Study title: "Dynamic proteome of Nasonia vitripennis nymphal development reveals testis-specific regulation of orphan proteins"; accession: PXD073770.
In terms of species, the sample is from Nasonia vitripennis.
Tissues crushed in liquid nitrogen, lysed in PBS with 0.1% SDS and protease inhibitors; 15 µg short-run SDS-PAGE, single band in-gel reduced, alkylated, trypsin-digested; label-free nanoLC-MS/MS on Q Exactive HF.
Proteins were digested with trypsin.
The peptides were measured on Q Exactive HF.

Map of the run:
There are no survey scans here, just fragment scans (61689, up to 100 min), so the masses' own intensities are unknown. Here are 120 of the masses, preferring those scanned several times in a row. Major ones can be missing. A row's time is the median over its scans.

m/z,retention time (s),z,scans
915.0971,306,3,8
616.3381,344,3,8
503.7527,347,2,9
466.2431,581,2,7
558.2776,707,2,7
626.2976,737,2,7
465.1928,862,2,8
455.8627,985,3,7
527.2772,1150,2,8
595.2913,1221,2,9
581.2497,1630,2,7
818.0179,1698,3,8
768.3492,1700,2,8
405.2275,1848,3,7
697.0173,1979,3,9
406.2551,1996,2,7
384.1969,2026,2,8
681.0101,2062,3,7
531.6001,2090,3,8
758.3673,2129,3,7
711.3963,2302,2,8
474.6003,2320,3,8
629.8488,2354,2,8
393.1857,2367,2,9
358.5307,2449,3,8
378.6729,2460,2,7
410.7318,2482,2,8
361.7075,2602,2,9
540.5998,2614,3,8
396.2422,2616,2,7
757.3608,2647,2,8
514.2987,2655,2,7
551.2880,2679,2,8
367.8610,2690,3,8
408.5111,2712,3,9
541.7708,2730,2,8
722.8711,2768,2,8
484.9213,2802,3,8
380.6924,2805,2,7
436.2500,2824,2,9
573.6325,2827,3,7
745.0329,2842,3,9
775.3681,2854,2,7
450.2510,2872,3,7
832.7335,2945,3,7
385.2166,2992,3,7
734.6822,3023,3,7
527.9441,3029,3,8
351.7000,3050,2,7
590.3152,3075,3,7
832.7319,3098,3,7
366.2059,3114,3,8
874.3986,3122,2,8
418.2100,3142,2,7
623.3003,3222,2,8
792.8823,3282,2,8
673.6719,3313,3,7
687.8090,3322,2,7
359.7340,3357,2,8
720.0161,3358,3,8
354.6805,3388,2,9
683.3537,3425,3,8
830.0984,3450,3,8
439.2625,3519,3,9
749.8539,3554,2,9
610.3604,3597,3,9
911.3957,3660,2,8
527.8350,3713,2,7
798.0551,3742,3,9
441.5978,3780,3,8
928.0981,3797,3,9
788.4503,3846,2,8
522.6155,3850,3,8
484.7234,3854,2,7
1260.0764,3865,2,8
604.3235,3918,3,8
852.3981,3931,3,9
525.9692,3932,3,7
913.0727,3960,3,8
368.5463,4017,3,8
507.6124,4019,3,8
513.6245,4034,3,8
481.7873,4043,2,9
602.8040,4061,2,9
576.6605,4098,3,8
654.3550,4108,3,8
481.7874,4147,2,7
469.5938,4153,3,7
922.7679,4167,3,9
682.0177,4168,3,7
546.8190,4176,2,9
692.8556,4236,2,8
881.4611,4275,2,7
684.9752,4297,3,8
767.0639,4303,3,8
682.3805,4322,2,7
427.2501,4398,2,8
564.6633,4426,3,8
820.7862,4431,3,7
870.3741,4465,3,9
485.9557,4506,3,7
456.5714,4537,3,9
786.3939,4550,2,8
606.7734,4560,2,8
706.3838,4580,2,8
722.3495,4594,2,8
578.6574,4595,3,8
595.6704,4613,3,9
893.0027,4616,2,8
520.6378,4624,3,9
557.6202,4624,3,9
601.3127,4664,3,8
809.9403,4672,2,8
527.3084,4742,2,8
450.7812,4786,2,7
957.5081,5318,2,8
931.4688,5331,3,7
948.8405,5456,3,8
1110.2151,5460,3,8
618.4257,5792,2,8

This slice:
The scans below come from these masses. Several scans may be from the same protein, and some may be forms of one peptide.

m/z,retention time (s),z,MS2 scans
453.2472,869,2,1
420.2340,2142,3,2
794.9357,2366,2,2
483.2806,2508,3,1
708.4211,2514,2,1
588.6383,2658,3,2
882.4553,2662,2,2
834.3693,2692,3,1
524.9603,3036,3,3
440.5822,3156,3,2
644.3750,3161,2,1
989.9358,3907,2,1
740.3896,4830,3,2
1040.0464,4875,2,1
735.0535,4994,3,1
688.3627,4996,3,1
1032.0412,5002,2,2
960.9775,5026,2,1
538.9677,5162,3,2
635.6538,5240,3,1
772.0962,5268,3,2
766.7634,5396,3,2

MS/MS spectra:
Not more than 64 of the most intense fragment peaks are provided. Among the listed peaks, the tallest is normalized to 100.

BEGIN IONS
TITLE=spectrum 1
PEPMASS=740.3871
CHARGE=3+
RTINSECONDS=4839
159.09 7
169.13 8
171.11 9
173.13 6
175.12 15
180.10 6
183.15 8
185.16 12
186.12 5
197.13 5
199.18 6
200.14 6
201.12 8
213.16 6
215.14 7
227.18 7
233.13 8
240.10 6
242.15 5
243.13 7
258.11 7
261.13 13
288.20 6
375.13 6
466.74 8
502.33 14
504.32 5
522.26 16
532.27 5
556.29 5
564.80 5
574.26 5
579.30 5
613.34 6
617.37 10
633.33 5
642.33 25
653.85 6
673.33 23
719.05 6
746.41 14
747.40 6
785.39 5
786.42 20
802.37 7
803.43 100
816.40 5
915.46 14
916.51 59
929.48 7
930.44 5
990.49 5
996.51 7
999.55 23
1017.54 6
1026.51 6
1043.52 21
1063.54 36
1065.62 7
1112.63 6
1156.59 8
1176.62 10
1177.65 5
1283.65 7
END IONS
Putative peptide: LGKC(+57.02)DVIEQIM(+15.99)IGEDTILR
P(correct): 99%
Protein: T-complex protein 1 subunit beta (A0A7M7LNN9)
Ions assigned: 171.11 b2, 175.12 y1, 185.16 int VI-CO, 186.12 int GK, 197.13 int TI-H2O, 199.18 int IL-CO, 213.16 int VI, 215.14 int TI, 227.18 int IL, 233.13 int IM(+15.99)-CO, 240.10 int EQ-H2O, 242.15 int QI, 243.13 int IE, 258.11 int EQ, 261.13 int IM(+15.99), 288.20 y2, 375.13 int C(+57.02)DV, 502.33 y4, 522.26 b9²⁺, 574.26 b5, 673.33 b6, 719.05 parent-CH4SO³⁺, 746.41 y6, 786.42 b7, 803.43 y7, 915.46 b8, 916.51 y8, 999.55 y9-CH4SO, 1043.52 b9, 1063.54 y9, 1112.63 y10-CH4SO, 1176.62 y10

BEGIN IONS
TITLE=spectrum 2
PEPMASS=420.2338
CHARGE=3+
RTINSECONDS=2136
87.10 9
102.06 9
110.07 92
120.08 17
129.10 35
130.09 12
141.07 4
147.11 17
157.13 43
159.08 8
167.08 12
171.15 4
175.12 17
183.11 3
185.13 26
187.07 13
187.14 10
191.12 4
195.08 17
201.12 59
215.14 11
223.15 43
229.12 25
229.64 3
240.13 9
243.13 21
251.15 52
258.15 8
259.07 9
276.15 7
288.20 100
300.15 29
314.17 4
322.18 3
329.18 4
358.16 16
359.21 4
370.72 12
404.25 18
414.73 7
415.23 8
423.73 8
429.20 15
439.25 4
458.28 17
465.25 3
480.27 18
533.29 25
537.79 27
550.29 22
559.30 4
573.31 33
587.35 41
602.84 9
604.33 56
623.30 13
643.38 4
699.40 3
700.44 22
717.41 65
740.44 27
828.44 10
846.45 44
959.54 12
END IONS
Putative peptide: IADLELAEKEK
P(correct): 99%
Protein: T-complex protein 1 subunit beta (A0A7M7LNN9)
Ions assigned: 102.06 imm. E, 129.10 y1-H2O, 130.09 y1-NH3, 147.11 y1, 157.13 a2, 185.13 b2, 258.15 y2-H2O, 276.15 y2, 300.15 b3, 314.17 int ELA, 358.16 int DLE, 359.21 y6²⁺, 404.25 y3, 414.73 y7-H2O²⁺, 423.73 y7²⁺, 429.20 int ADLE, 480.27 y8²⁺, 533.29 y4, 537.79 y9²⁺, 573.31 y10²⁺, 604.33 y5, 699.40 y6-H2O, 717.41 y6, 828.44 y7-H2O, 846.45 y7, 959.54 y8

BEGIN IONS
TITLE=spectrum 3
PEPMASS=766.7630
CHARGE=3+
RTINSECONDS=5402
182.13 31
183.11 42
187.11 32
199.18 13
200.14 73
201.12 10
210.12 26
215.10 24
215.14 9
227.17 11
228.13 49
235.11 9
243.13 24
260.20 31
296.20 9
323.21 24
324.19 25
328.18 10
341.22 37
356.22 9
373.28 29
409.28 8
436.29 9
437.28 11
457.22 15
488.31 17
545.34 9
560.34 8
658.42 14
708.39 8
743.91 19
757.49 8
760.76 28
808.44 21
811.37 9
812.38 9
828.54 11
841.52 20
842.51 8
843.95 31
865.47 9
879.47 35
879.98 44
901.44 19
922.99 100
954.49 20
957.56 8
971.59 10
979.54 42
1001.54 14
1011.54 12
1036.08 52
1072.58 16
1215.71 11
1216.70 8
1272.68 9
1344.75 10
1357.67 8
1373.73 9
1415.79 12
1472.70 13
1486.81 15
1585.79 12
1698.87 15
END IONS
Putative peptide: QVLLSAAEAAEMILRVDDILK
P(correct): 99%
Protein: T-complex protein 1 subunit beta (A0A7M7LNN9)
Ions assigned: 183.11 int LS-H2O, 187.11 int VD-CO, 199.18 int LL-CO, 200.14 a2, 201.12 int LS, 210.12 b2-H2O, 215.10 int VD, 227.17 int LL, 228.13 b2, 260.20 y2, 323.21 b3-H2O, 324.19 b3-NH3, 341.22 b3, 373.28 y3, 436.29 b4-H2O, 437.28 b4-NH3, 488.31 y4, 743.91 y13²⁺, 760.76 parent-H2O³⁺, 808.44 y14²⁺, 843.95 y15²⁺, 865.47 b9-H2O, 879.47 y16²⁺, 879.98 y16²⁺ M+1, 922.99 y17²⁺, 954.49 b18-H2O²⁺, 971.59 y8, 979.54 y18²⁺, 1036.08 y19²⁺, 1215.71 y10, 1344.75 y11, 1415.79 y12

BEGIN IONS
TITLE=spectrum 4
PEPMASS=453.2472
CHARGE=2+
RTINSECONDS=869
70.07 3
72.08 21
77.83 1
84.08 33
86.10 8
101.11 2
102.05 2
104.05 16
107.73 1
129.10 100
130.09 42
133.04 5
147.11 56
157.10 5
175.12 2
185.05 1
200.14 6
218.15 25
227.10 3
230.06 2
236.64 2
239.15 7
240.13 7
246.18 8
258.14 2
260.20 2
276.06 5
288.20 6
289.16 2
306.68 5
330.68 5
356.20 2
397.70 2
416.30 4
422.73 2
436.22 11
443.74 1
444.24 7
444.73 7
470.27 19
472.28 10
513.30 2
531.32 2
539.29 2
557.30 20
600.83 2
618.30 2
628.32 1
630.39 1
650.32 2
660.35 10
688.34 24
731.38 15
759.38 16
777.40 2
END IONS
Putative peptide: VRVDSMAK
P(correct): 99%
Protein: T-complex protein 1 subunit beta (A0A7M7LNN9)
Ions assigned: 72.08 imm. V, 84.08 imm. K-NH3, 101.11 imm. K, 104.05 imm. M, 129.10 y1-H2O, 130.09 y1-NH3, 147.11 y1, 200.14 y2-H2O, 218.15 y2, 239.15 b2-NH3, 436.22 y4, 444.24 parent-H2O²⁺, 470.27 b4, 539.29 b5-H2O, 557.30 b5, 650.32 y6, 660.35 a6, 688.34 b6, 731.38 a7, 759.38 b7

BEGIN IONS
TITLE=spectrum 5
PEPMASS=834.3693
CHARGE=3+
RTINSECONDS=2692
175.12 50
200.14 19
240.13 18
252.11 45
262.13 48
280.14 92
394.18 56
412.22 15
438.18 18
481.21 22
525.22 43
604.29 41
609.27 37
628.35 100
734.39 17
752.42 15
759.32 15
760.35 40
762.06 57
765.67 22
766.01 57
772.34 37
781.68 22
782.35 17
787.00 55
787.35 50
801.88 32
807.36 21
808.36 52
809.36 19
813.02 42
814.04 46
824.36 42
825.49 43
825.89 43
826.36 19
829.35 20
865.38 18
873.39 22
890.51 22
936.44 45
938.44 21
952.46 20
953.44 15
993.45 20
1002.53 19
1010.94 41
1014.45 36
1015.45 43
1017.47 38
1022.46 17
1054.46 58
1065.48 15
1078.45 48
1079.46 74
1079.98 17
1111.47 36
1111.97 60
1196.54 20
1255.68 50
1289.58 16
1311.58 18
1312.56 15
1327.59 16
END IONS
Putative peptide: AAHNSGAYTM(+15.99)GLDMEKGEIAC(+57.02)MK
P(correct): 70%
Runners-up: AAHNSGAYTMGLDMEKGEIAC(+57.02)M(+15.99)K (20%)
The doubt is over which residue is modified.
Protein: T-complex protein 1 subunit beta (A0A7M7LNN9)
Ions assigned (first sequence): 262.13 b3-H2O, 280.14 b3, 394.18 b4, 438.18 y3, 481.21 b5, 609.27 b7, 772.34 b8, 787.00 y21³⁺, 808.36 y7, 865.38 y15²⁺, 873.39 b9, 1010.94 y18²⁺, 1054.46 y19²⁺, 1111.47 y20²⁺, 1111.97 y20²⁺ M+1, 1196.54 y10, 1311.58 y11

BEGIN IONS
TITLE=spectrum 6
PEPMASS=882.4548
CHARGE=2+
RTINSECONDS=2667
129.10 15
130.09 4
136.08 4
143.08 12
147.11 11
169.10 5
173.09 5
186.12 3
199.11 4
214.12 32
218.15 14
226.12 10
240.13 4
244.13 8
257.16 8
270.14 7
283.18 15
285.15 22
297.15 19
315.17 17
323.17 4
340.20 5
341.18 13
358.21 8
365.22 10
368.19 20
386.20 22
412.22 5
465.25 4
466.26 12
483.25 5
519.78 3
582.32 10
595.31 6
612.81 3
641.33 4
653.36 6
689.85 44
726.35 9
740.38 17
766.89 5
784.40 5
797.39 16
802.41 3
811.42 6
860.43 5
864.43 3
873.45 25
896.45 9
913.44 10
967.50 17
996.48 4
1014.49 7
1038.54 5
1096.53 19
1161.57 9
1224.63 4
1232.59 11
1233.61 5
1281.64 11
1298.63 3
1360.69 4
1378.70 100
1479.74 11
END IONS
Putative peptide: AAAATPGKEAVAMETFAK
P(correct): 99%
Protein: T-complex protein 1 subunit beta (A0A7M7LNN9)
Ions assigned: 129.10 y1-H2O, 130.09 y1-NH3, 143.08 b2, 147.11 y1, 173.09 int AT, 186.12 a3, 199.11 int TP, 214.12 b3, 218.15 y2, 226.12 int AAT-H2O, 244.13 int AAT, 257.16 a4, 270.14 int ATP, 283.18 int PGK, 285.15 b4, 297.15 int GKE-H2O, 315.17 int GKE, 341.18 int AATP, 358.21 a5, 365.22 y3, 368.19 b5-H2O, 386.20 b5, 412.22 int PGKE, 465.25 b6-H2O, 466.26 y4, 483.25 b6, 519.78 b12²⁺, 582.32 int PGKEAV, 595.31 y5, 612.81 y11²⁺, 641.33 y12²⁺, 689.85 y13²⁺, 726.35 y6, 740.38 y14²⁺, 766.89 y15-H2O²⁺, 797.39 y7, 802.41 y16-H2O²⁺, 811.42 y16²⁺, 873.45 parent-H2O²⁺, 896.45 y8, 967.50 y9, 1038.54 b12, 1096.53 y10, 1224.63 y11, 1281.64 y12, 1298.63 b14, 1360.69 y13-H2O, 1378.70 y13, 1479.74 y14

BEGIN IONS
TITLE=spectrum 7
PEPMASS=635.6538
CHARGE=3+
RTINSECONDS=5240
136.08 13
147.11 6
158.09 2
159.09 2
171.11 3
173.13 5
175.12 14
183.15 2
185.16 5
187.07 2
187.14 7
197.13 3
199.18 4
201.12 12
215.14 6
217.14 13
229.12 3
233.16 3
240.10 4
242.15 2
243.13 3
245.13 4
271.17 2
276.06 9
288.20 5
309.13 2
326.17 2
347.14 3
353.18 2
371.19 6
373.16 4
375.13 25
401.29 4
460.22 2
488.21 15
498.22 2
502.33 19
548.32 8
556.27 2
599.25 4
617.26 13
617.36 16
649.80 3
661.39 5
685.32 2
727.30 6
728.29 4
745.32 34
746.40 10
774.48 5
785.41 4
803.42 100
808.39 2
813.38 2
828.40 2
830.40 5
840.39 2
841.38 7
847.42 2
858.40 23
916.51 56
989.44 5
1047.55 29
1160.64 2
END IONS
Relative to scan 1, the neutral mass is about 314.20 Da lighter. The peaks in common include that scan's y1, y2, y4, y6, y7 and y8.
Putative peptide: C(+57.02)DVIEQIMIGEDTILR
P(correct): 99%
Protein: T-complex protein 1 subunit beta (A0A7M7LNN9)
Ions assigned: 158.09 y1-NH3, 171.11 int IG, 175.12 y1, 187.07 int GE, 187.14 int TI-CO, 197.13 int TI-H2O, 215.14 int TI, 217.14 int IM-CO, 242.15 int QI, 243.13 int IE, 245.13 int IM, 271.17 y2-NH3, 276.06 b2, 288.20 y2, 347.14 a3, 353.18 int IEQ-H2O, 371.19 int IEQ, 375.13 b3, 401.29 y3, 460.22 a4, 488.21 b4, 502.33 y4, 599.25 b5-H2O, 617.26 b5, 617.36 y5, 727.30 b6-H2O, 728.29 b6-NH3, 745.32 b6, 746.40 y6, 785.41 y7-H2O, 803.42 y7, 830.40 a7, 840.39 b7-H2O, 841.38 b7-NH3, 858.40 b7, 916.51 y8, 989.44 b8, 1047.55 y9, 1160.64 y10

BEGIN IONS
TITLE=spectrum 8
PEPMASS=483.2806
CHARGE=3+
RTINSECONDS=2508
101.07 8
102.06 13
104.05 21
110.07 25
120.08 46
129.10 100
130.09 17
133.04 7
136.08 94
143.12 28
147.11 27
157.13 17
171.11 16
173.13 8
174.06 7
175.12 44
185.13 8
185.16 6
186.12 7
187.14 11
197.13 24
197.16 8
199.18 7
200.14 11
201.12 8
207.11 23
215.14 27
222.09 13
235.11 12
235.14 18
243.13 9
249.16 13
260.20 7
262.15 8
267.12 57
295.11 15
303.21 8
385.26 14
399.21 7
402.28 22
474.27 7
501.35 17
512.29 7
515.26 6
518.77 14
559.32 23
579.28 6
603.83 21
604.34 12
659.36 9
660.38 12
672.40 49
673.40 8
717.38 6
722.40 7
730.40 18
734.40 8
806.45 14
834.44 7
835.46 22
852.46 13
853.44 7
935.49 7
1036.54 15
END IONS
Putative peptide: KLGITESW(+31.99)VVKR
P(correct): 90%
Protein: T-complex protein 1 subunit beta (A0A7M7LNN9)
Ions assigned: 102.06 imm. E, 175.12 y1, 303.21 y2, 385.26 y3-NH3, 402.28 y3, 501.35 y4, 518.77 y8²⁺, 603.83 y10²⁺, 660.38 y11²⁺, 806.45 y6, 935.49 y7, 1036.54 y8

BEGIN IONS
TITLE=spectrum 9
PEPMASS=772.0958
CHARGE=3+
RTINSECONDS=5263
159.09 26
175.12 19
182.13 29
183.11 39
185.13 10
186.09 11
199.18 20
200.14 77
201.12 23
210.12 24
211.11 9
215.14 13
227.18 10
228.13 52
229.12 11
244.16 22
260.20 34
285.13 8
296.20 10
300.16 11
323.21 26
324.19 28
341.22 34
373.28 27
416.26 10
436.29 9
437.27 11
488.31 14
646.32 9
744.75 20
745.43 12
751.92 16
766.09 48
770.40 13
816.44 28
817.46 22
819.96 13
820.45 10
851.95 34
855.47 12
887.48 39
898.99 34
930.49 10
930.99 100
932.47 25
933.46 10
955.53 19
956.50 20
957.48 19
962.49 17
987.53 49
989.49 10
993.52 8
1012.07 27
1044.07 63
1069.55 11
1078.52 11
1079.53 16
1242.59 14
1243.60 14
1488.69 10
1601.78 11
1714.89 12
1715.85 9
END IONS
Relative to scan 3, this peptide measures about 16.00 Da heavier. The peaks in common include scan 3's b2, b3, y2, y3 and y4. Shifted by that mass, divided by the ion's charge: that scan's y13²⁺ to 751.92, y14²⁺ to 816.44, y15²⁺ to 851.95, y16²⁺ to 887.48, y17²⁺ to 930.99.
Putative peptide: QVLLSAAEAAEM(+15.99)ILRVDDILK
P(correct): 99%
Protein: T-complex protein 1 subunit beta (A0A7M7LNN9)
Ions assigned: 183.11 int LS-H2O, 199.18 int LL-CO, 200.14 a2, 201.12 int LS, 210.12 b2-H2O, 211.11 b2-NH3, 227.18 int LL, 228.13 b2, 260.20 y2, 323.21 b3-H2O, 324.19 b3-NH3, 341.22 b3, 373.28 y3, 436.29 b4-H2O, 437.27 b4-NH3, 488.31 y4, 751.92 y13²⁺, 766.09 parent-H2O³⁺, 816.44 y14²⁺, 819.96 y15-CH4SO²⁺, 851.95 y15²⁺, 855.47 y16-CH4SO²⁺, 887.48 y16²⁺, 898.99 y17-CH4SO²⁺, 930.99 y17²⁺, 955.53 y18-CH4SO²⁺, 962.49 b18-H2O²⁺, 987.53 y18²⁺, 1012.07 y19-CH4SO²⁺, 1044.07 y19²⁺
Further peaks fit a co-eluting peptide: FHPIFQWLYFDAVEC(+57.02)LPK, 3+, precursor 770.72. Ions: 244.16 y2, 285.13 b2, 646.32 y5, 770.40 b6, 1069.55 b8, 1078.52 y9

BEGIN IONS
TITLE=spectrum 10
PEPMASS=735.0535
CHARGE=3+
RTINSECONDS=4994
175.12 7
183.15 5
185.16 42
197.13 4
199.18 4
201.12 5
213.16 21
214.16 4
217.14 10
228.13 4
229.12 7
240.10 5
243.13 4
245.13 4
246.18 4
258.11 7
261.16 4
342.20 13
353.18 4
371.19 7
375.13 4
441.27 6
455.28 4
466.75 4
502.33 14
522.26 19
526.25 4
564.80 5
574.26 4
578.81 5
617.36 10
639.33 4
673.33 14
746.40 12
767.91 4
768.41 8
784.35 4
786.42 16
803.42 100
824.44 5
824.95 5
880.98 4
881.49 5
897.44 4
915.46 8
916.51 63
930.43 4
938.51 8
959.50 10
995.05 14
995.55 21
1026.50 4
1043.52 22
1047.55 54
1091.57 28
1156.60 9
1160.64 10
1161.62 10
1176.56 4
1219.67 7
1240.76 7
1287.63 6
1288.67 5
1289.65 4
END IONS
Against scan 1, this peptide measures about 16.00 Da lighter. Recurring here: scan 1's b8, b9, b9²⁺, y1, y4, y6, y7 and y8. Moved by the same mass: that scan's y9 to 1047.55, y10 to 1160.64.
Putative peptide: LGKC(+57.02)DVIEQIMIGEDTILR
P(correct): 99%
Protein: T-complex protein 1 subunit beta (A0A7M7LNN9)
Ions assigned: 175.12 y1, 185.16 int VI-CO, 213.16 int VI, 217.14 int IM-CO, 240.10 int EQ-H2O, 243.13 int IE, 245.13 int IM, 258.11 int EQ, 342.20 int VIE, 353.18 int IEQ-H2O, 371.19 int IEQ, 375.13 int C(+57.02)DV, 502.33 y4, 522.26 b9²⁺, 574.26 b5, 578.81 b10²⁺, 617.36 y5, 673.33 b6, 746.40 y6, 768.41 b7-H2O, 786.42 b7, 803.42 y7, 915.46 b8, 916.51 y8, 1026.50 b9-NH3, 1043.52 b9, 1047.55 y9, 1156.60 b10, 1160.64 y10, 1287.63 b11

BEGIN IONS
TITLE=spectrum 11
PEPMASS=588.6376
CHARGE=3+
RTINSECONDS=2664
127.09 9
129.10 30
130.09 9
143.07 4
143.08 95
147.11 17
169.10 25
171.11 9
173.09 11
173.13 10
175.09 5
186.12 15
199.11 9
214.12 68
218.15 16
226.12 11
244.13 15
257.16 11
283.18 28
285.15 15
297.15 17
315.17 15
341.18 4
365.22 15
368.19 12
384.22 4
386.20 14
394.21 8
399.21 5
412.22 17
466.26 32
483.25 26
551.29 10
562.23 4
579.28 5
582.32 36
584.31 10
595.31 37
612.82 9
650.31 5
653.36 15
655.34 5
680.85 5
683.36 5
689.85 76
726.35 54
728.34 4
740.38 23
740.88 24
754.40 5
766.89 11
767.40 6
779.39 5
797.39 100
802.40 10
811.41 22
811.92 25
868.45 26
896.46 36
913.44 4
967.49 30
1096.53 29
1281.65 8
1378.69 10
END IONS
Same neutral mass as scan 6, in a different charge state and at about the same time. Shared peaks include scan 6's y9, y10, y11²⁺, y12, y13, y13²⁺, y14²⁺ and y16²⁺.
Putative peptide: AAAATPGKEAVAMETFAK
P(correct): 99%
Protein: T-complex protein 1 subunit beta (A0A7M7LNN9)
Ions assigned: 129.10 y1-H2O, 130.09 y1-NH3, 143.08 b2, 147.11 y1, 171.11 int AV, 173.09 int AT, 186.12 a3, 199.11 int TP, 214.12 b3, 218.15 y2, 226.12 int AAT-H2O, 244.13 int AAT, 257.16 a4, 283.18 int PGK, 285.15 b4, 297.15 int GKE-H2O, 315.17 int GKE, 341.18 int AATP, 365.22 y3, 368.19 b5-H2O, 384.22 int TPGK, 386.20 b5, 399.21 b9²⁺, 412.22 int PGKE, 466.26 y4, 483.25 b6, 582.32 int PGKEAV, 595.31 y5, 612.82 y11²⁺, 680.85 y13-H2O²⁺, 689.85 y13²⁺, 726.35 y6, 740.38 y14²⁺, 740.88 y14²⁺ M+1, 766.89 y15-H2O²⁺, 797.39 y7, 802.40 y16-H2O²⁺, 811.41 y16²⁺, 811.92 y16²⁺ M+1, 868.45 b10, 896.46 y8, 967.49 y9, 1096.53 y10, 1281.65 y12, 1378.69 y13

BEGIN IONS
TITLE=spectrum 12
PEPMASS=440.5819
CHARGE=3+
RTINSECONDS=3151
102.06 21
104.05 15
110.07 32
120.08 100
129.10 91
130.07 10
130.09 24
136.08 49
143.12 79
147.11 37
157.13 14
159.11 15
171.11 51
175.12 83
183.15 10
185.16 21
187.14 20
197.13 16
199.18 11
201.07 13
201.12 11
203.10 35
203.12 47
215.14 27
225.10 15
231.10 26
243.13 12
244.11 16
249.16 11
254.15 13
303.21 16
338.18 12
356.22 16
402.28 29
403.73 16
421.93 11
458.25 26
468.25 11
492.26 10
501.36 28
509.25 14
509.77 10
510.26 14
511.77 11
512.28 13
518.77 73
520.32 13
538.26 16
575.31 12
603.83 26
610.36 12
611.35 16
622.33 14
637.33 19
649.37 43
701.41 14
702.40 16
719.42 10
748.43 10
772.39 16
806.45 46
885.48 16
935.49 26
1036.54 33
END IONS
Against scan 8, the neutral mass is about 128.10 Da lighter. Recurring here: that scan's y2, y3, y4, y6, y7, y8, y8²⁺ and y10²⁺.
Putative peptide: LGITESW(+31.99)VVKR
P(correct): 90%
Protein: T-complex protein 1 subunit beta (A0A7M7LNN9)
Ions assigned: 102.06 imm. E, 143.12 a2, 171.11 b2, 175.12 y1, 303.21 y2, 402.28 y3, 403.73 y6²⁺, 468.25 y7²⁺, 501.36 y4, 509.77 y8-H2O²⁺, 510.26 y8-NH3²⁺, 518.77 y8²⁺, 575.31 y9²⁺, 603.83 y10²⁺, 719.42 y5, 806.45 y6, 935.49 y7, 1036.54 y8

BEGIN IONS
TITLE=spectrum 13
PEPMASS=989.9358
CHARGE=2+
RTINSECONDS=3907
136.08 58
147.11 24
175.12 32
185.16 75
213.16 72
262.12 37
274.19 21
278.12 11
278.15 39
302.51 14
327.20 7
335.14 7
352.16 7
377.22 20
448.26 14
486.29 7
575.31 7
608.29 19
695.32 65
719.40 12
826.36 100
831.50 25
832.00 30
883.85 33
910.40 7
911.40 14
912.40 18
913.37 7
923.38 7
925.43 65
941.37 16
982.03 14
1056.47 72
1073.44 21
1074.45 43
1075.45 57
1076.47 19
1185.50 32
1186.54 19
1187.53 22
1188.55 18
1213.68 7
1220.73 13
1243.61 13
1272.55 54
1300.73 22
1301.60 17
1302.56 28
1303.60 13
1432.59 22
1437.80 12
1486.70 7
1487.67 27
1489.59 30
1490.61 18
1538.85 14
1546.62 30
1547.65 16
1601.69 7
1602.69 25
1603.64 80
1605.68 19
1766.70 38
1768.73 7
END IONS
Putative peptide: IVYGGGC(+57.02)SEMVMSC(+57.02)AVMK
P(correct): 99%
Protein: T-complex protein 1 subunit beta (A0A7M7LNN9)
Ions assigned: 136.08 imm. Y, 147.11 y1, 185.16 a2, 213.16 b2, 278.15 y2, 335.14 int YGGG, 377.22 y3, 448.26 y4, 608.29 y5, 695.32 y6, 826.36 y7, 883.85 y16²⁺, 923.38 b9, 925.43 y8, 1056.47 y9, 1185.50 y10, 1272.55 y11, 1432.59 y12, 1489.59 y13, 1546.62 y14, 1603.64 y15, 1766.70 y16

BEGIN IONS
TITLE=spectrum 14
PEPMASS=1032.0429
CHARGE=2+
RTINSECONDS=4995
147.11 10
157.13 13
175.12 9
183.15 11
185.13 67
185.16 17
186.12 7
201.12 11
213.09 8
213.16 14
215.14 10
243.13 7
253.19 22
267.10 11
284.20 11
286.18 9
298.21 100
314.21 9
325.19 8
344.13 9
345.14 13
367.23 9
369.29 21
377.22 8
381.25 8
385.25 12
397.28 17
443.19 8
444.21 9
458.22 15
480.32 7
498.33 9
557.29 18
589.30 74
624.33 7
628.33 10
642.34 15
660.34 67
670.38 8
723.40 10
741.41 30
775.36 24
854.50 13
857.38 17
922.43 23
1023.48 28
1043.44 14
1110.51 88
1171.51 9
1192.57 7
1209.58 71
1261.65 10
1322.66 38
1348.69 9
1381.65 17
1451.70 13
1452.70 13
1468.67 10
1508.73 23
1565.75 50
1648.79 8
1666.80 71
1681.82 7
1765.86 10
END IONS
Putative peptide: LALVTGGEIVSTFDAPDMVK
P(correct): 99%
Protein: T-complex protein 1 subunit beta (A0A7M7LNN9)
Ions assigned: 147.11 y1, 157.13 a2, 185.13 b2, 185.16 int LV-CO, 201.12 int VT, 213.09 int PD, 213.16 int LV, 215.14 int EI-CO, 243.13 int EI, 284.20 int ALV, 298.21 b3, 314.21 int LVT, 344.13 int PDM, 345.14 int TGGE, 369.29 a4, 377.22 y3, 385.25 int ALVT, 397.28 b4, 443.19 int PDMV, 480.32 b5-H2O, 498.33 b5, 589.30 y5, 660.34 y6, 723.40 b8-H2O, 741.41 b8, 775.36 y7, 854.50 b9, 922.43 y8, 1023.48 y9, 1110.51 y10, 1209.58 y11, 1322.66 y12, 1451.70 y13, 1452.70 y13 M+1, 1508.73 y14, 1565.75 y15, 1648.79 y16-H2O, 1666.80 y16, 1765.86 y17

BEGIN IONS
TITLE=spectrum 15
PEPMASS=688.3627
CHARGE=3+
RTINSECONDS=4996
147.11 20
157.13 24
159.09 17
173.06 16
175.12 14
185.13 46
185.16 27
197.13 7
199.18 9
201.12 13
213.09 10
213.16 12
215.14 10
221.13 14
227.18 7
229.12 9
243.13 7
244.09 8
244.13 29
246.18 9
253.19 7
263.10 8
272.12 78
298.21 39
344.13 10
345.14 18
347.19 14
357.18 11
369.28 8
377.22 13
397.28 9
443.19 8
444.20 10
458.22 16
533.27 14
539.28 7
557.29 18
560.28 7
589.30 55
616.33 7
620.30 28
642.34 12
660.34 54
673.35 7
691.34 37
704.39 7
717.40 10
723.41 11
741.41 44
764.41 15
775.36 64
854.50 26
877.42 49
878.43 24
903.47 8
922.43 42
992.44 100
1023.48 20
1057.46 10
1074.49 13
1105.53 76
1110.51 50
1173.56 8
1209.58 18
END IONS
The same neutral mass as scan 14, in a different charge state and at about the same time. Recurring here: scan 14's y3, y5, y6, y7, y8, y9, y10 and y11.
Putative peptide: LALVTGGEIVSTFDAPDMVK
P(correct): 99%
Protein: T-complex protein 1 subunit beta (A0A7M7LNN9)
Ions assigned: 147.11 y1, 157.13 a2, 185.13 b2, 244.09 int GGE, 246.18 y2, 298.21 b3, 344.13 int PDM, 345.14 int TGGE, 357.18 int GGEI, 369.28 a4, 377.22 y3, 397.28 b4, 443.19 int PDMV, 589.30 y5, 660.34 y6, 723.41 b8-H2O, 741.41 b8, 775.36 y7, 854.50 b9, 922.43 y8, 1023.48 y9, 1110.51 y10, 1209.58 y11
Further peaks fit a co-eluting peptide: DGVIDWASWAEK, 2+, precursor 688.83. Ions: 173.06 b2, 272.12 b3, 347.19 y3, 533.27 y4, 620.30 y5, 691.34 y6, 877.42 y7, 992.44 y8, 1105.53 y9

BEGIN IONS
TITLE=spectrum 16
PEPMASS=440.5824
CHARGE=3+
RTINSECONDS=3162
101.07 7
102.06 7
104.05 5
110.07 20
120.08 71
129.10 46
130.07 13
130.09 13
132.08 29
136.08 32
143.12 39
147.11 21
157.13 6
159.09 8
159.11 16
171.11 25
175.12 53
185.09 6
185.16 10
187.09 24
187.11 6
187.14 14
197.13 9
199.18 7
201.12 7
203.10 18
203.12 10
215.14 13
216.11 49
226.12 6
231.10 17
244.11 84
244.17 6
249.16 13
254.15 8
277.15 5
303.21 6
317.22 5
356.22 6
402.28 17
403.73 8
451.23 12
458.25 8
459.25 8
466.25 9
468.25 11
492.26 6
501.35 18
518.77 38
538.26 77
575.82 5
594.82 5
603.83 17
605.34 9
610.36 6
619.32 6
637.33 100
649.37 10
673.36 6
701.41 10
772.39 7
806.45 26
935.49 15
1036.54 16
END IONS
Same precursor as scan 12 and at about the same time. The peaks in common include scan 12's y4, y6, y6²⁺, y7, y7²⁺, y8, y8²⁺ and y10²⁺.
Putative peptide: LGITESW(+31.99)VVKR
P(correct): 90%
Protein: T-complex protein 1 subunit beta (A0A7M7LNN9)
Ions assigned: 102.06 imm. E, 143.12 a2, 159.09 imm. W, 171.11 b2, 175.12 y1, 303.21 y2, 402.28 y3, 403.73 y6²⁺, 459.25 y7-H2O²⁺, 468.25 y7²⁺, 501.35 y4, 518.77 y8²⁺, 594.82 y10-H2O²⁺, 603.83 y10²⁺, 806.45 y6, 935.49 y7, 1036.54 y8

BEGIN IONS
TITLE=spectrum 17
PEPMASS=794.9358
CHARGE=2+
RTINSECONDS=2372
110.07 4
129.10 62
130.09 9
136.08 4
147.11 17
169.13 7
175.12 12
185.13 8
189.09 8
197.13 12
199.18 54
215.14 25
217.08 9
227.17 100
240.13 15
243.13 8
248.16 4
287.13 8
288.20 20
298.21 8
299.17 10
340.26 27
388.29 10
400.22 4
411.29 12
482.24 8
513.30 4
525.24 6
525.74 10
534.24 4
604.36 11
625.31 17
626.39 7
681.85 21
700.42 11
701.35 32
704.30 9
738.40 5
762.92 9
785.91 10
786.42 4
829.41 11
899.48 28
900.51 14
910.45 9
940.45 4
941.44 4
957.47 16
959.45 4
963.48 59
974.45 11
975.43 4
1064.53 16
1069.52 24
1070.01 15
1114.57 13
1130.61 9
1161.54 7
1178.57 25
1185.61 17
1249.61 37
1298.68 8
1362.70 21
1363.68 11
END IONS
Putative peptide: ILIANTPM(+15.99)DTDKIK
P(correct): 99%
Protein: T-complex protein 1 subunit beta (A0A7M7LNN9)
Ions assigned: 129.10 y1-H2O, 130.09 y1-NH3, 147.11 y1, 185.13 int IA, 189.09 int DT-CO, 199.18 a2, 217.08 int DT, 227.17 b2, 287.13 int ANT, 298.21 int LIA, 299.17 int IAN, 340.26 b3, 388.29 y3, 400.22 int IANT, 411.29 b4, 482.24 y8²⁺, 604.36 y5, 625.31 y11²⁺, 626.39 b6, 681.85 y12²⁺, 738.40 y13²⁺, 786.42 parent-NH3²⁺, 899.48 y8-CH4SO, 963.48 y8, 1064.53 y9, 1069.52 b10-NH3, 1114.57 y10-CH4SO, 1161.54 y10-NH3, 1178.57 y10, 1185.61 y11-CH4SO, 1249.61 y11, 1362.70 y12

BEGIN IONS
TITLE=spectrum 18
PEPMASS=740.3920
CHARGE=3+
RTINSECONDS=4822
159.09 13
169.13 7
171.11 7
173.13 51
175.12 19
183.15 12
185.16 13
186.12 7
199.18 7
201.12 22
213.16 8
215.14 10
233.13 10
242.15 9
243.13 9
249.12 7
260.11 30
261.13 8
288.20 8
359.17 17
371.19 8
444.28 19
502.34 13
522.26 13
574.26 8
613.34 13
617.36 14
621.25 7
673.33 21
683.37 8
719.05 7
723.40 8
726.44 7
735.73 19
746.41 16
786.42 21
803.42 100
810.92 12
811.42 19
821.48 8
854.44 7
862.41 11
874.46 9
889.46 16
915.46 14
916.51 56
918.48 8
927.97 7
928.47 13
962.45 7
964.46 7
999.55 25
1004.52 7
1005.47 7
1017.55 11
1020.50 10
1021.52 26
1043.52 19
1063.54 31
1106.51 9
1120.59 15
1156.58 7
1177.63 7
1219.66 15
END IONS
The same precursor as scan 1 and at about the same time. Shared peaks include that scan's b9²⁺, y1, y2, y4, y6, y7, y8 and y9.
Putative peptide: LGKC(+57.02)DVIEQIM(+15.99)IGEDTILR
P(correct): 90%
Protein: T-complex protein 1 subunit beta (A0A7M7LNN9)
Ions assigned: 171.11 b2, 175.12 y1, 288.20 y2, 371.19 int IEQ, 502.34 y4, 522.26 b9²⁺, 574.26 b5, 617.36 y5, 673.33 b6, 719.05 parent-CH4SO³⁺, 746.41 y6, 786.42 b7, 803.42 y7, 915.46 b8, 916.51 y8, 999.55 y9-CH4SO, 1043.52 b9, 1063.54 y9

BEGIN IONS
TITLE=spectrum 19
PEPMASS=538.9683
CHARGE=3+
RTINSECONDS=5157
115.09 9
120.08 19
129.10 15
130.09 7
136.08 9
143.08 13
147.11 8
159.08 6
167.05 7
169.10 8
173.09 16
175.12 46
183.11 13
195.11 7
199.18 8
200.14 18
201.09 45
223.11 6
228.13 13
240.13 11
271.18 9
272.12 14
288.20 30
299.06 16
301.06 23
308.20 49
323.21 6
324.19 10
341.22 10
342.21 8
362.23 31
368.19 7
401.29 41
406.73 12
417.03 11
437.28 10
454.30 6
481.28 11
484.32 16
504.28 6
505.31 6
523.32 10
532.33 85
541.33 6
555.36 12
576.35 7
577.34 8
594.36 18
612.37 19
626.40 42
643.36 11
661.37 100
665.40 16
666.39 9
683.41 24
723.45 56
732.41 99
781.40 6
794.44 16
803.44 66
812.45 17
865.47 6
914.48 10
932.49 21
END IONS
Against scan 3, the neutral mass is about 683.38 Da lighter. The peaks in common include that scan's b2 and b3. Shifted by that mass: that scan's y8 to 288.20 (y2 here), y10 to 532.33 (y4 here), y11 to 661.37 (y5 here), y12 to 732.41 (y6 here).
Putative peptide: QVLLSAAEAAEMILR
P(correct): 99%
Protein: T-complex protein 1 subunit beta (A0A7M7LNN9)
Ions assigned: 115.09 int AA-CO, 143.08 int AA, 159.08 int SA, 173.09 int AE-CO, 175.12 y1, 200.14 a2, 201.09 int AE, 228.13 b2, 271.18 y2-NH3, 272.12 int AAE, 288.20 y2, 323.21 b3-H2O, 324.19 b3-NH3, 341.22 b3, 401.29 y3, 437.28 b4-NH3, 454.30 b4, 523.32 b5-H2O, 532.33 y4, 541.33 b5, 594.36 b6-H2O, 612.37 b6, 643.36 y5-H2O, 661.37 y5, 665.40 b7-H2O, 683.41 b7, 732.41 y6, 794.44 b8-H2O, 803.44 y7, 812.45 b8, 865.47 b9-H2O, 914.48 y8-H2O, 932.49 y8

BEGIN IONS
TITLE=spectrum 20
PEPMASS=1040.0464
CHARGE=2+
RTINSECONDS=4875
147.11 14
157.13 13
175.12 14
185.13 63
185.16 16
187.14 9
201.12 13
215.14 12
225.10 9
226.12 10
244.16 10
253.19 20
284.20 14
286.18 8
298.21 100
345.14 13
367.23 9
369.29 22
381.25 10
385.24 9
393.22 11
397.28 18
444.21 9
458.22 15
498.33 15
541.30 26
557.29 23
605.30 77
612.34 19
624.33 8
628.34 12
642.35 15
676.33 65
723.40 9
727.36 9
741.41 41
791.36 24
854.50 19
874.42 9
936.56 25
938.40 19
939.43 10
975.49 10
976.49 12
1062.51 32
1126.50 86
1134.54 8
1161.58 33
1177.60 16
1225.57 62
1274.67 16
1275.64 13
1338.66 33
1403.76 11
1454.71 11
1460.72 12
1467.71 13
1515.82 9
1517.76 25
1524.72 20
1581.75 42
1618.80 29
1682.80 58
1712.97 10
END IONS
Compared with scan 14, the neutral mass is about 16.01 Da heavier. The peaks in common include that scan's b2, b3, b4, b5, b8, b9 and y1. Shifted by that mass: scan 14's y5 to 605.30, y6 to 676.33, y7 to 791.36, y10 to 1126.50, y11 to 1225.57.
Putative peptide: LALVTGGEIVSTFDAPDM(+15.99)VK
P(correct): 90%
Protein: T-complex protein 1 subunit beta (A0A7M7LNN9)
Ions assigned: 147.11 y1, 157.13 a2, 185.13 b2, 201.12 int VT, 284.20 int ALV, 298.21 b3, 345.14 int TGGE, 369.29 a4, 385.24 int ALVT, 393.22 y3, 397.28 b4, 498.33 b5, 541.30 y5-CH4SO, 605.30 y5, 612.34 y6-CH4SO, 676.33 y6, 723.40 b8-H2O, 727.36 y7-CH4SO, 741.41 b8, 791.36 y7, 854.50 b9, 1062.51 y10-CH4SO, 1126.50 y10, 1161.58 y11-CH4SO, 1225.57 y11, 1274.67 y12-CH4SO, 1338.66 y12, 1460.72 y14-CH4SO, 1467.71 y13, 1524.72 y14, 1581.75 y15, 1618.80 y16-CH4SO, 1682.80 y16

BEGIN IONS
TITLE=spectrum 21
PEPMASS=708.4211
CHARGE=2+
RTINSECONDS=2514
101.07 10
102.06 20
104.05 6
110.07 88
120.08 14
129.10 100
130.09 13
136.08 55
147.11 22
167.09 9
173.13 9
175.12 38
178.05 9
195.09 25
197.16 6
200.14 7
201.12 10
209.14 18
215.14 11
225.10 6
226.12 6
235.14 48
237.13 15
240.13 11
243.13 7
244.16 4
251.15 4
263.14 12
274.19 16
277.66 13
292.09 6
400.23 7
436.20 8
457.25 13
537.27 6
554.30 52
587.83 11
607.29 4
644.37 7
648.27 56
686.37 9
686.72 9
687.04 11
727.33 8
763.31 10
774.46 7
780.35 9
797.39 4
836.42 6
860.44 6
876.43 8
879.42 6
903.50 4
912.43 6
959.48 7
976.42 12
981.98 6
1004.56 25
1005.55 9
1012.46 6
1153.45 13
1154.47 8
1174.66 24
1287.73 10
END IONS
Against scan 8, this peptide measures about 31.99 Da lighter. The peaks in common include that scan's y1. Shifted by that mass, divided by the ion's charge: scan 8's y6 to 774.46, y7 to 903.50, y8 to 1004.56, y10²⁺ to 587.83, y11²⁺ to 644.37.
Putative peptide: KLGITESWVVKR
P(correct): 90%
Protein: T-complex protein 1 subunit beta (A0A7M7LNN9)
Ions assigned: 102.06 imm. E, 175.12 y1, 587.83 y10²⁺, 644.37 y11²⁺, 774.46 y6, 903.50 y7, 1004.56 y8, 1174.66 y10, 1287.73 y11

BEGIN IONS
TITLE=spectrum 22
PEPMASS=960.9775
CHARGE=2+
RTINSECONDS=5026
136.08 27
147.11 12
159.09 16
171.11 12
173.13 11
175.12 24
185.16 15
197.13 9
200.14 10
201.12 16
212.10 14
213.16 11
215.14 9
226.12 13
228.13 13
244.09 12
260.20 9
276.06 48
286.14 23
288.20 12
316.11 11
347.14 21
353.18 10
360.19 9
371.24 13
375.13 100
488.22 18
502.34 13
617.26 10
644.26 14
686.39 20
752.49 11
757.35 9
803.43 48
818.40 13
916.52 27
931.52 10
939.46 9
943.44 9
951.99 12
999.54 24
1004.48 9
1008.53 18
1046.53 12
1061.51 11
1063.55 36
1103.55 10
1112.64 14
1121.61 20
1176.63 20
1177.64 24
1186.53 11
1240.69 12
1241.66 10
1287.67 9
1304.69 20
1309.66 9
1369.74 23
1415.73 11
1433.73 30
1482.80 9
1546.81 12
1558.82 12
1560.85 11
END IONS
Compared with scan 7, this peptide measures about 16.00 Da heavier. Recurring here: scan 7's b3, b4, b5, y1, y2, y4, y7 and y8. Moved by the same mass: that scan's y9 to 1063.55, y10 to 1176.63.
Putative peptide: C(+57.02)DVIEQIM(+15.99)IGEDTILR
P(correct): 99%
Protein: T-complex protein 1 subunit beta (A0A7M7LNN9)
Ions assigned: 175.12 y1, 185.16 int VI-CO, 197.13 int TI-H2O, 213.16 int VI, 215.14 int TI, 276.06 b2, 288.20 y2, 347.14 a3, 375.13 b3, 488.22 b4, 502.34 y4, 617.26 b5, 803.43 y7, 916.52 y8, 999.54 y9-CH4SO, 1063.55 y9, 1176.63 y10, 1177.64 y10 M+1, 1240.69 y11-CH4SO, 1304.69 y11, 1369.74 y12-CH4SO, 1415.73 y12-H2O, 1433.73 y12, 1546.81 y13
Further peaks fit a co-eluting peptide: AVDLPTADFVENSVATSTGWGATAGAENK, 3+, precursor 960.46. Ions: 147.11 y1, 171.11 b2, 286.14 b3, 818.40 y9, 1004.48 y10, 1061.51 y11

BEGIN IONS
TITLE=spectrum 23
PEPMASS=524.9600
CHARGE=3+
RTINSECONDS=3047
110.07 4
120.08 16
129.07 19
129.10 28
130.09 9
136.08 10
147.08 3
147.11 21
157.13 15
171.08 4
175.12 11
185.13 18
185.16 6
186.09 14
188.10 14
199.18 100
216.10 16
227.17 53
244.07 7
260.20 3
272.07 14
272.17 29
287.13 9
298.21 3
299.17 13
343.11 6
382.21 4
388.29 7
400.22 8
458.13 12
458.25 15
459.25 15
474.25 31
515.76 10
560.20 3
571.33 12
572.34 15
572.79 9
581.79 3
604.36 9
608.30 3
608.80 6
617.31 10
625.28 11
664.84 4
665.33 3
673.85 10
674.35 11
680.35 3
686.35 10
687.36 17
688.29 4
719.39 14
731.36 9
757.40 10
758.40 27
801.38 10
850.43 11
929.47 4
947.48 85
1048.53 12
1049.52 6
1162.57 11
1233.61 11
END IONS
Relative to scan 17, this peptide measures about 16.00 Da lighter. The peaks in common include scan 17's b2, y1, y3 and y5. Moved by the same mass, divided by the ion's charge: scan 17's y8 to 947.48, y8²⁺ to 474.25, y9 to 1048.53, y10 to 1162.57, y11 to 1233.61.
Putative peptide: ILIANTPMDTDKIK
P(correct): 99%
Protein: T-complex protein 1 subunit beta (A0A7M7LNN9)
Ions assigned: 129.10 y1-H2O, 130.09 y1-NH3, 147.11 y1, 157.13 int IA-CO, 185.13 int IA, 186.09 int AN, 188.10 int NT-CO, 199.18 a2, 216.10 int NT, 227.17 b2, 260.20 y2, 287.13 int ANT, 298.21 int LIA, 299.17 int IAN, 388.29 y3, 400.22 int IANT, 474.25 y8²⁺, 515.76 y9-H2O²⁺, 560.20 int PMDTD, 572.79 y10-H2O²⁺, 581.79 y10²⁺, 604.36 y5, 608.30 y11-H2O²⁺, 617.31 y11²⁺, 664.84 y12-H2O²⁺, 673.85 y12²⁺, 674.35 y12²⁺ M+1, 719.39 y6, 850.43 y7, 929.47 y8-H2O, 947.48 y8, 1048.53 y9, 1162.57 y10, 1233.61 y11

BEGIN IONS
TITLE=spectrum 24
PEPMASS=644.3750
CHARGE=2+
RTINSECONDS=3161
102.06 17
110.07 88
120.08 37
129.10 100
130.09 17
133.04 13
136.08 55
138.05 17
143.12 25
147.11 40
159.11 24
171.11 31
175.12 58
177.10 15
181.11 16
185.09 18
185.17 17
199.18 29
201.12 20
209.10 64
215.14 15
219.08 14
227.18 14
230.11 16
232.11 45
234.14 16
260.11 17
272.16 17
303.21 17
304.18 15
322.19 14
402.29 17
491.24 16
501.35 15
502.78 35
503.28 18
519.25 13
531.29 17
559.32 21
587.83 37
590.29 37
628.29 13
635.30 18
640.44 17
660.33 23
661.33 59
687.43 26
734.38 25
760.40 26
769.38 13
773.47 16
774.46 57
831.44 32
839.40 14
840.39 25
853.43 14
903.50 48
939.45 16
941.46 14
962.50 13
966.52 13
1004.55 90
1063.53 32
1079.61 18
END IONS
Compared with scan 12, the neutral mass is about 31.99 Da lighter. Shared peaks include that scan's b2, y1, y2, y3 and y4. Moved by the same mass, divided by the ion's charge: scan 12's y5 to 687.43, y6 to 774.46, y7 to 903.50, y8 to 1004.55, y8²⁺ to 502.78.
Putative peptide: LGITESWVVKR
P(correct): 99%
Protein: T-complex protein 1 subunit beta (A0A7M7LNN9)
Ions assigned: 102.06 imm. E, 143.12 a2, 171.11 b2, 175.12 y1, 303.21 y2, 402.29 y3, 501.35 y4, 502.78 y8²⁺, 559.32 y9²⁺, 587.83 y10²⁺, 687.43 y5, 769.38 b7-H2O, 774.46 y6, 903.50 y7, 1004.55 y8
Further peaks fit a co-eluting peptide: HALIIYDDLSK, 2+, precursor 644.35. Ions: 147.11 y1, 209.10 b2, 234.14 y2, 322.19 b3, 853.43 y7, 966.52 y8, 1079.61 y9

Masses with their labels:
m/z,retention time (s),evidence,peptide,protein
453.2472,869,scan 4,VRVDSMAK,T-complex protein 1 subunit beta (A0A7M7LNN9)
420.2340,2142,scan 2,IADLELAEKEK,T-complex protein 1 subunit beta (A0A7M7LNN9)
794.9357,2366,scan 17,ILIANTPM(+15.99)DTDKIK,T-complex protein 1 subunit beta (A0A7M7LNN9)
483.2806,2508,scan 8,KLGITESW(+31.99)VVKR,T-complex protein 1 subunit beta (A0A7M7LNN9)
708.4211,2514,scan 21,KLGITESWVVKR,T-complex protein 1 subunit beta (A0A7M7LNN9)
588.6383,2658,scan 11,AAAATPGKEAVAMETFAK,T-complex protein 1 subunit beta (A0A7M7LNN9)
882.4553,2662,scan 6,AAAATPGKEAVAMETFAK,T-complex protein 1 subunit beta (A0A7M7LNN9)
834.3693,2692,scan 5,AAHNSGAYTM(+15.99)GLDMEKGEIAC(+57.02)MK (site uncertain),T-complex protein 1 subunit beta (A0A7M7LNN9)
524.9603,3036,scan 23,ILIANTPMDTDKIK,T-complex protein 1 subunit beta (A0A7M7LNN9)
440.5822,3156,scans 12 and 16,LGITESW(+31.99)VVKR,T-complex protein 1 subunit beta (A0A7M7LNN9)
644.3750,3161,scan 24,LGITESWVVKR,T-complex protein 1 subunit beta (A0A7M7LNN9)
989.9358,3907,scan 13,IVYGGGC(+57.02)SEMVMSC(+57.02)AVMK,T-complex protein 1 subunit beta (A0A7M7LNN9)
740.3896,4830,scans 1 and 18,LGKC(+57.02)DVIEQIM(+15.99)IGEDTILR,T-complex protein 1 subunit beta (A0A7M7LNN9)
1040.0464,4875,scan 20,LALVTGGEIVSTFDAPDM(+15.99)VK,T-complex protein 1 subunit beta (A0A7M7LNN9)
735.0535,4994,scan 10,LGKC(+57.02)DVIEQIMIGEDTILR,T-complex protein 1 subunit beta (A0A7M7LNN9)
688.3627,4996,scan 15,LALVTGGEIVSTFDAPDMVK,T-complex protein 1 subunit beta (A0A7M7LNN9)
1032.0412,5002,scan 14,LALVTGGEIVSTFDAPDMVK,T-complex protein 1 subunit beta (A0A7M7LNN9)
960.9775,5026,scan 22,C(+57.02)DVIEQIM(+15.99)IGEDTILR,T-complex protein 1 subunit beta (A0A7M7LNN9)
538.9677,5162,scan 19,QVLLSAAEAAEMILR,T-complex protein 1 subunit beta (A0A7M7LNN9)
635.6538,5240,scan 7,C(+57.02)DVIEQIMIGEDTILR,T-complex protein 1 subunit beta (A0A7M7LNN9)
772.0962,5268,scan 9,QVLLSAAEAAEM(+15.99)ILRVDDILK,T-complex protein 1 subunit beta (A0A7M7LNN9)
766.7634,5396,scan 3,QVLLSAAEAAEMILRVDDILK,T-complex protein 1 subunit beta (A0A7M7LNN9)

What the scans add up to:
- Scans 1, 2, 3, 4, 5, 6, 7, 8, 9, 10, 11, 12, 13, 14, 15, 16, 17, 18, 19, 20, 21, 22, 23 and 24: 13 peptides of T-complex protein 1 subunit beta (A0A7M7LNN9). These scans cover residues 236-249, 255-273, 322-360, 405-440 and 466-521 of its 534 residues.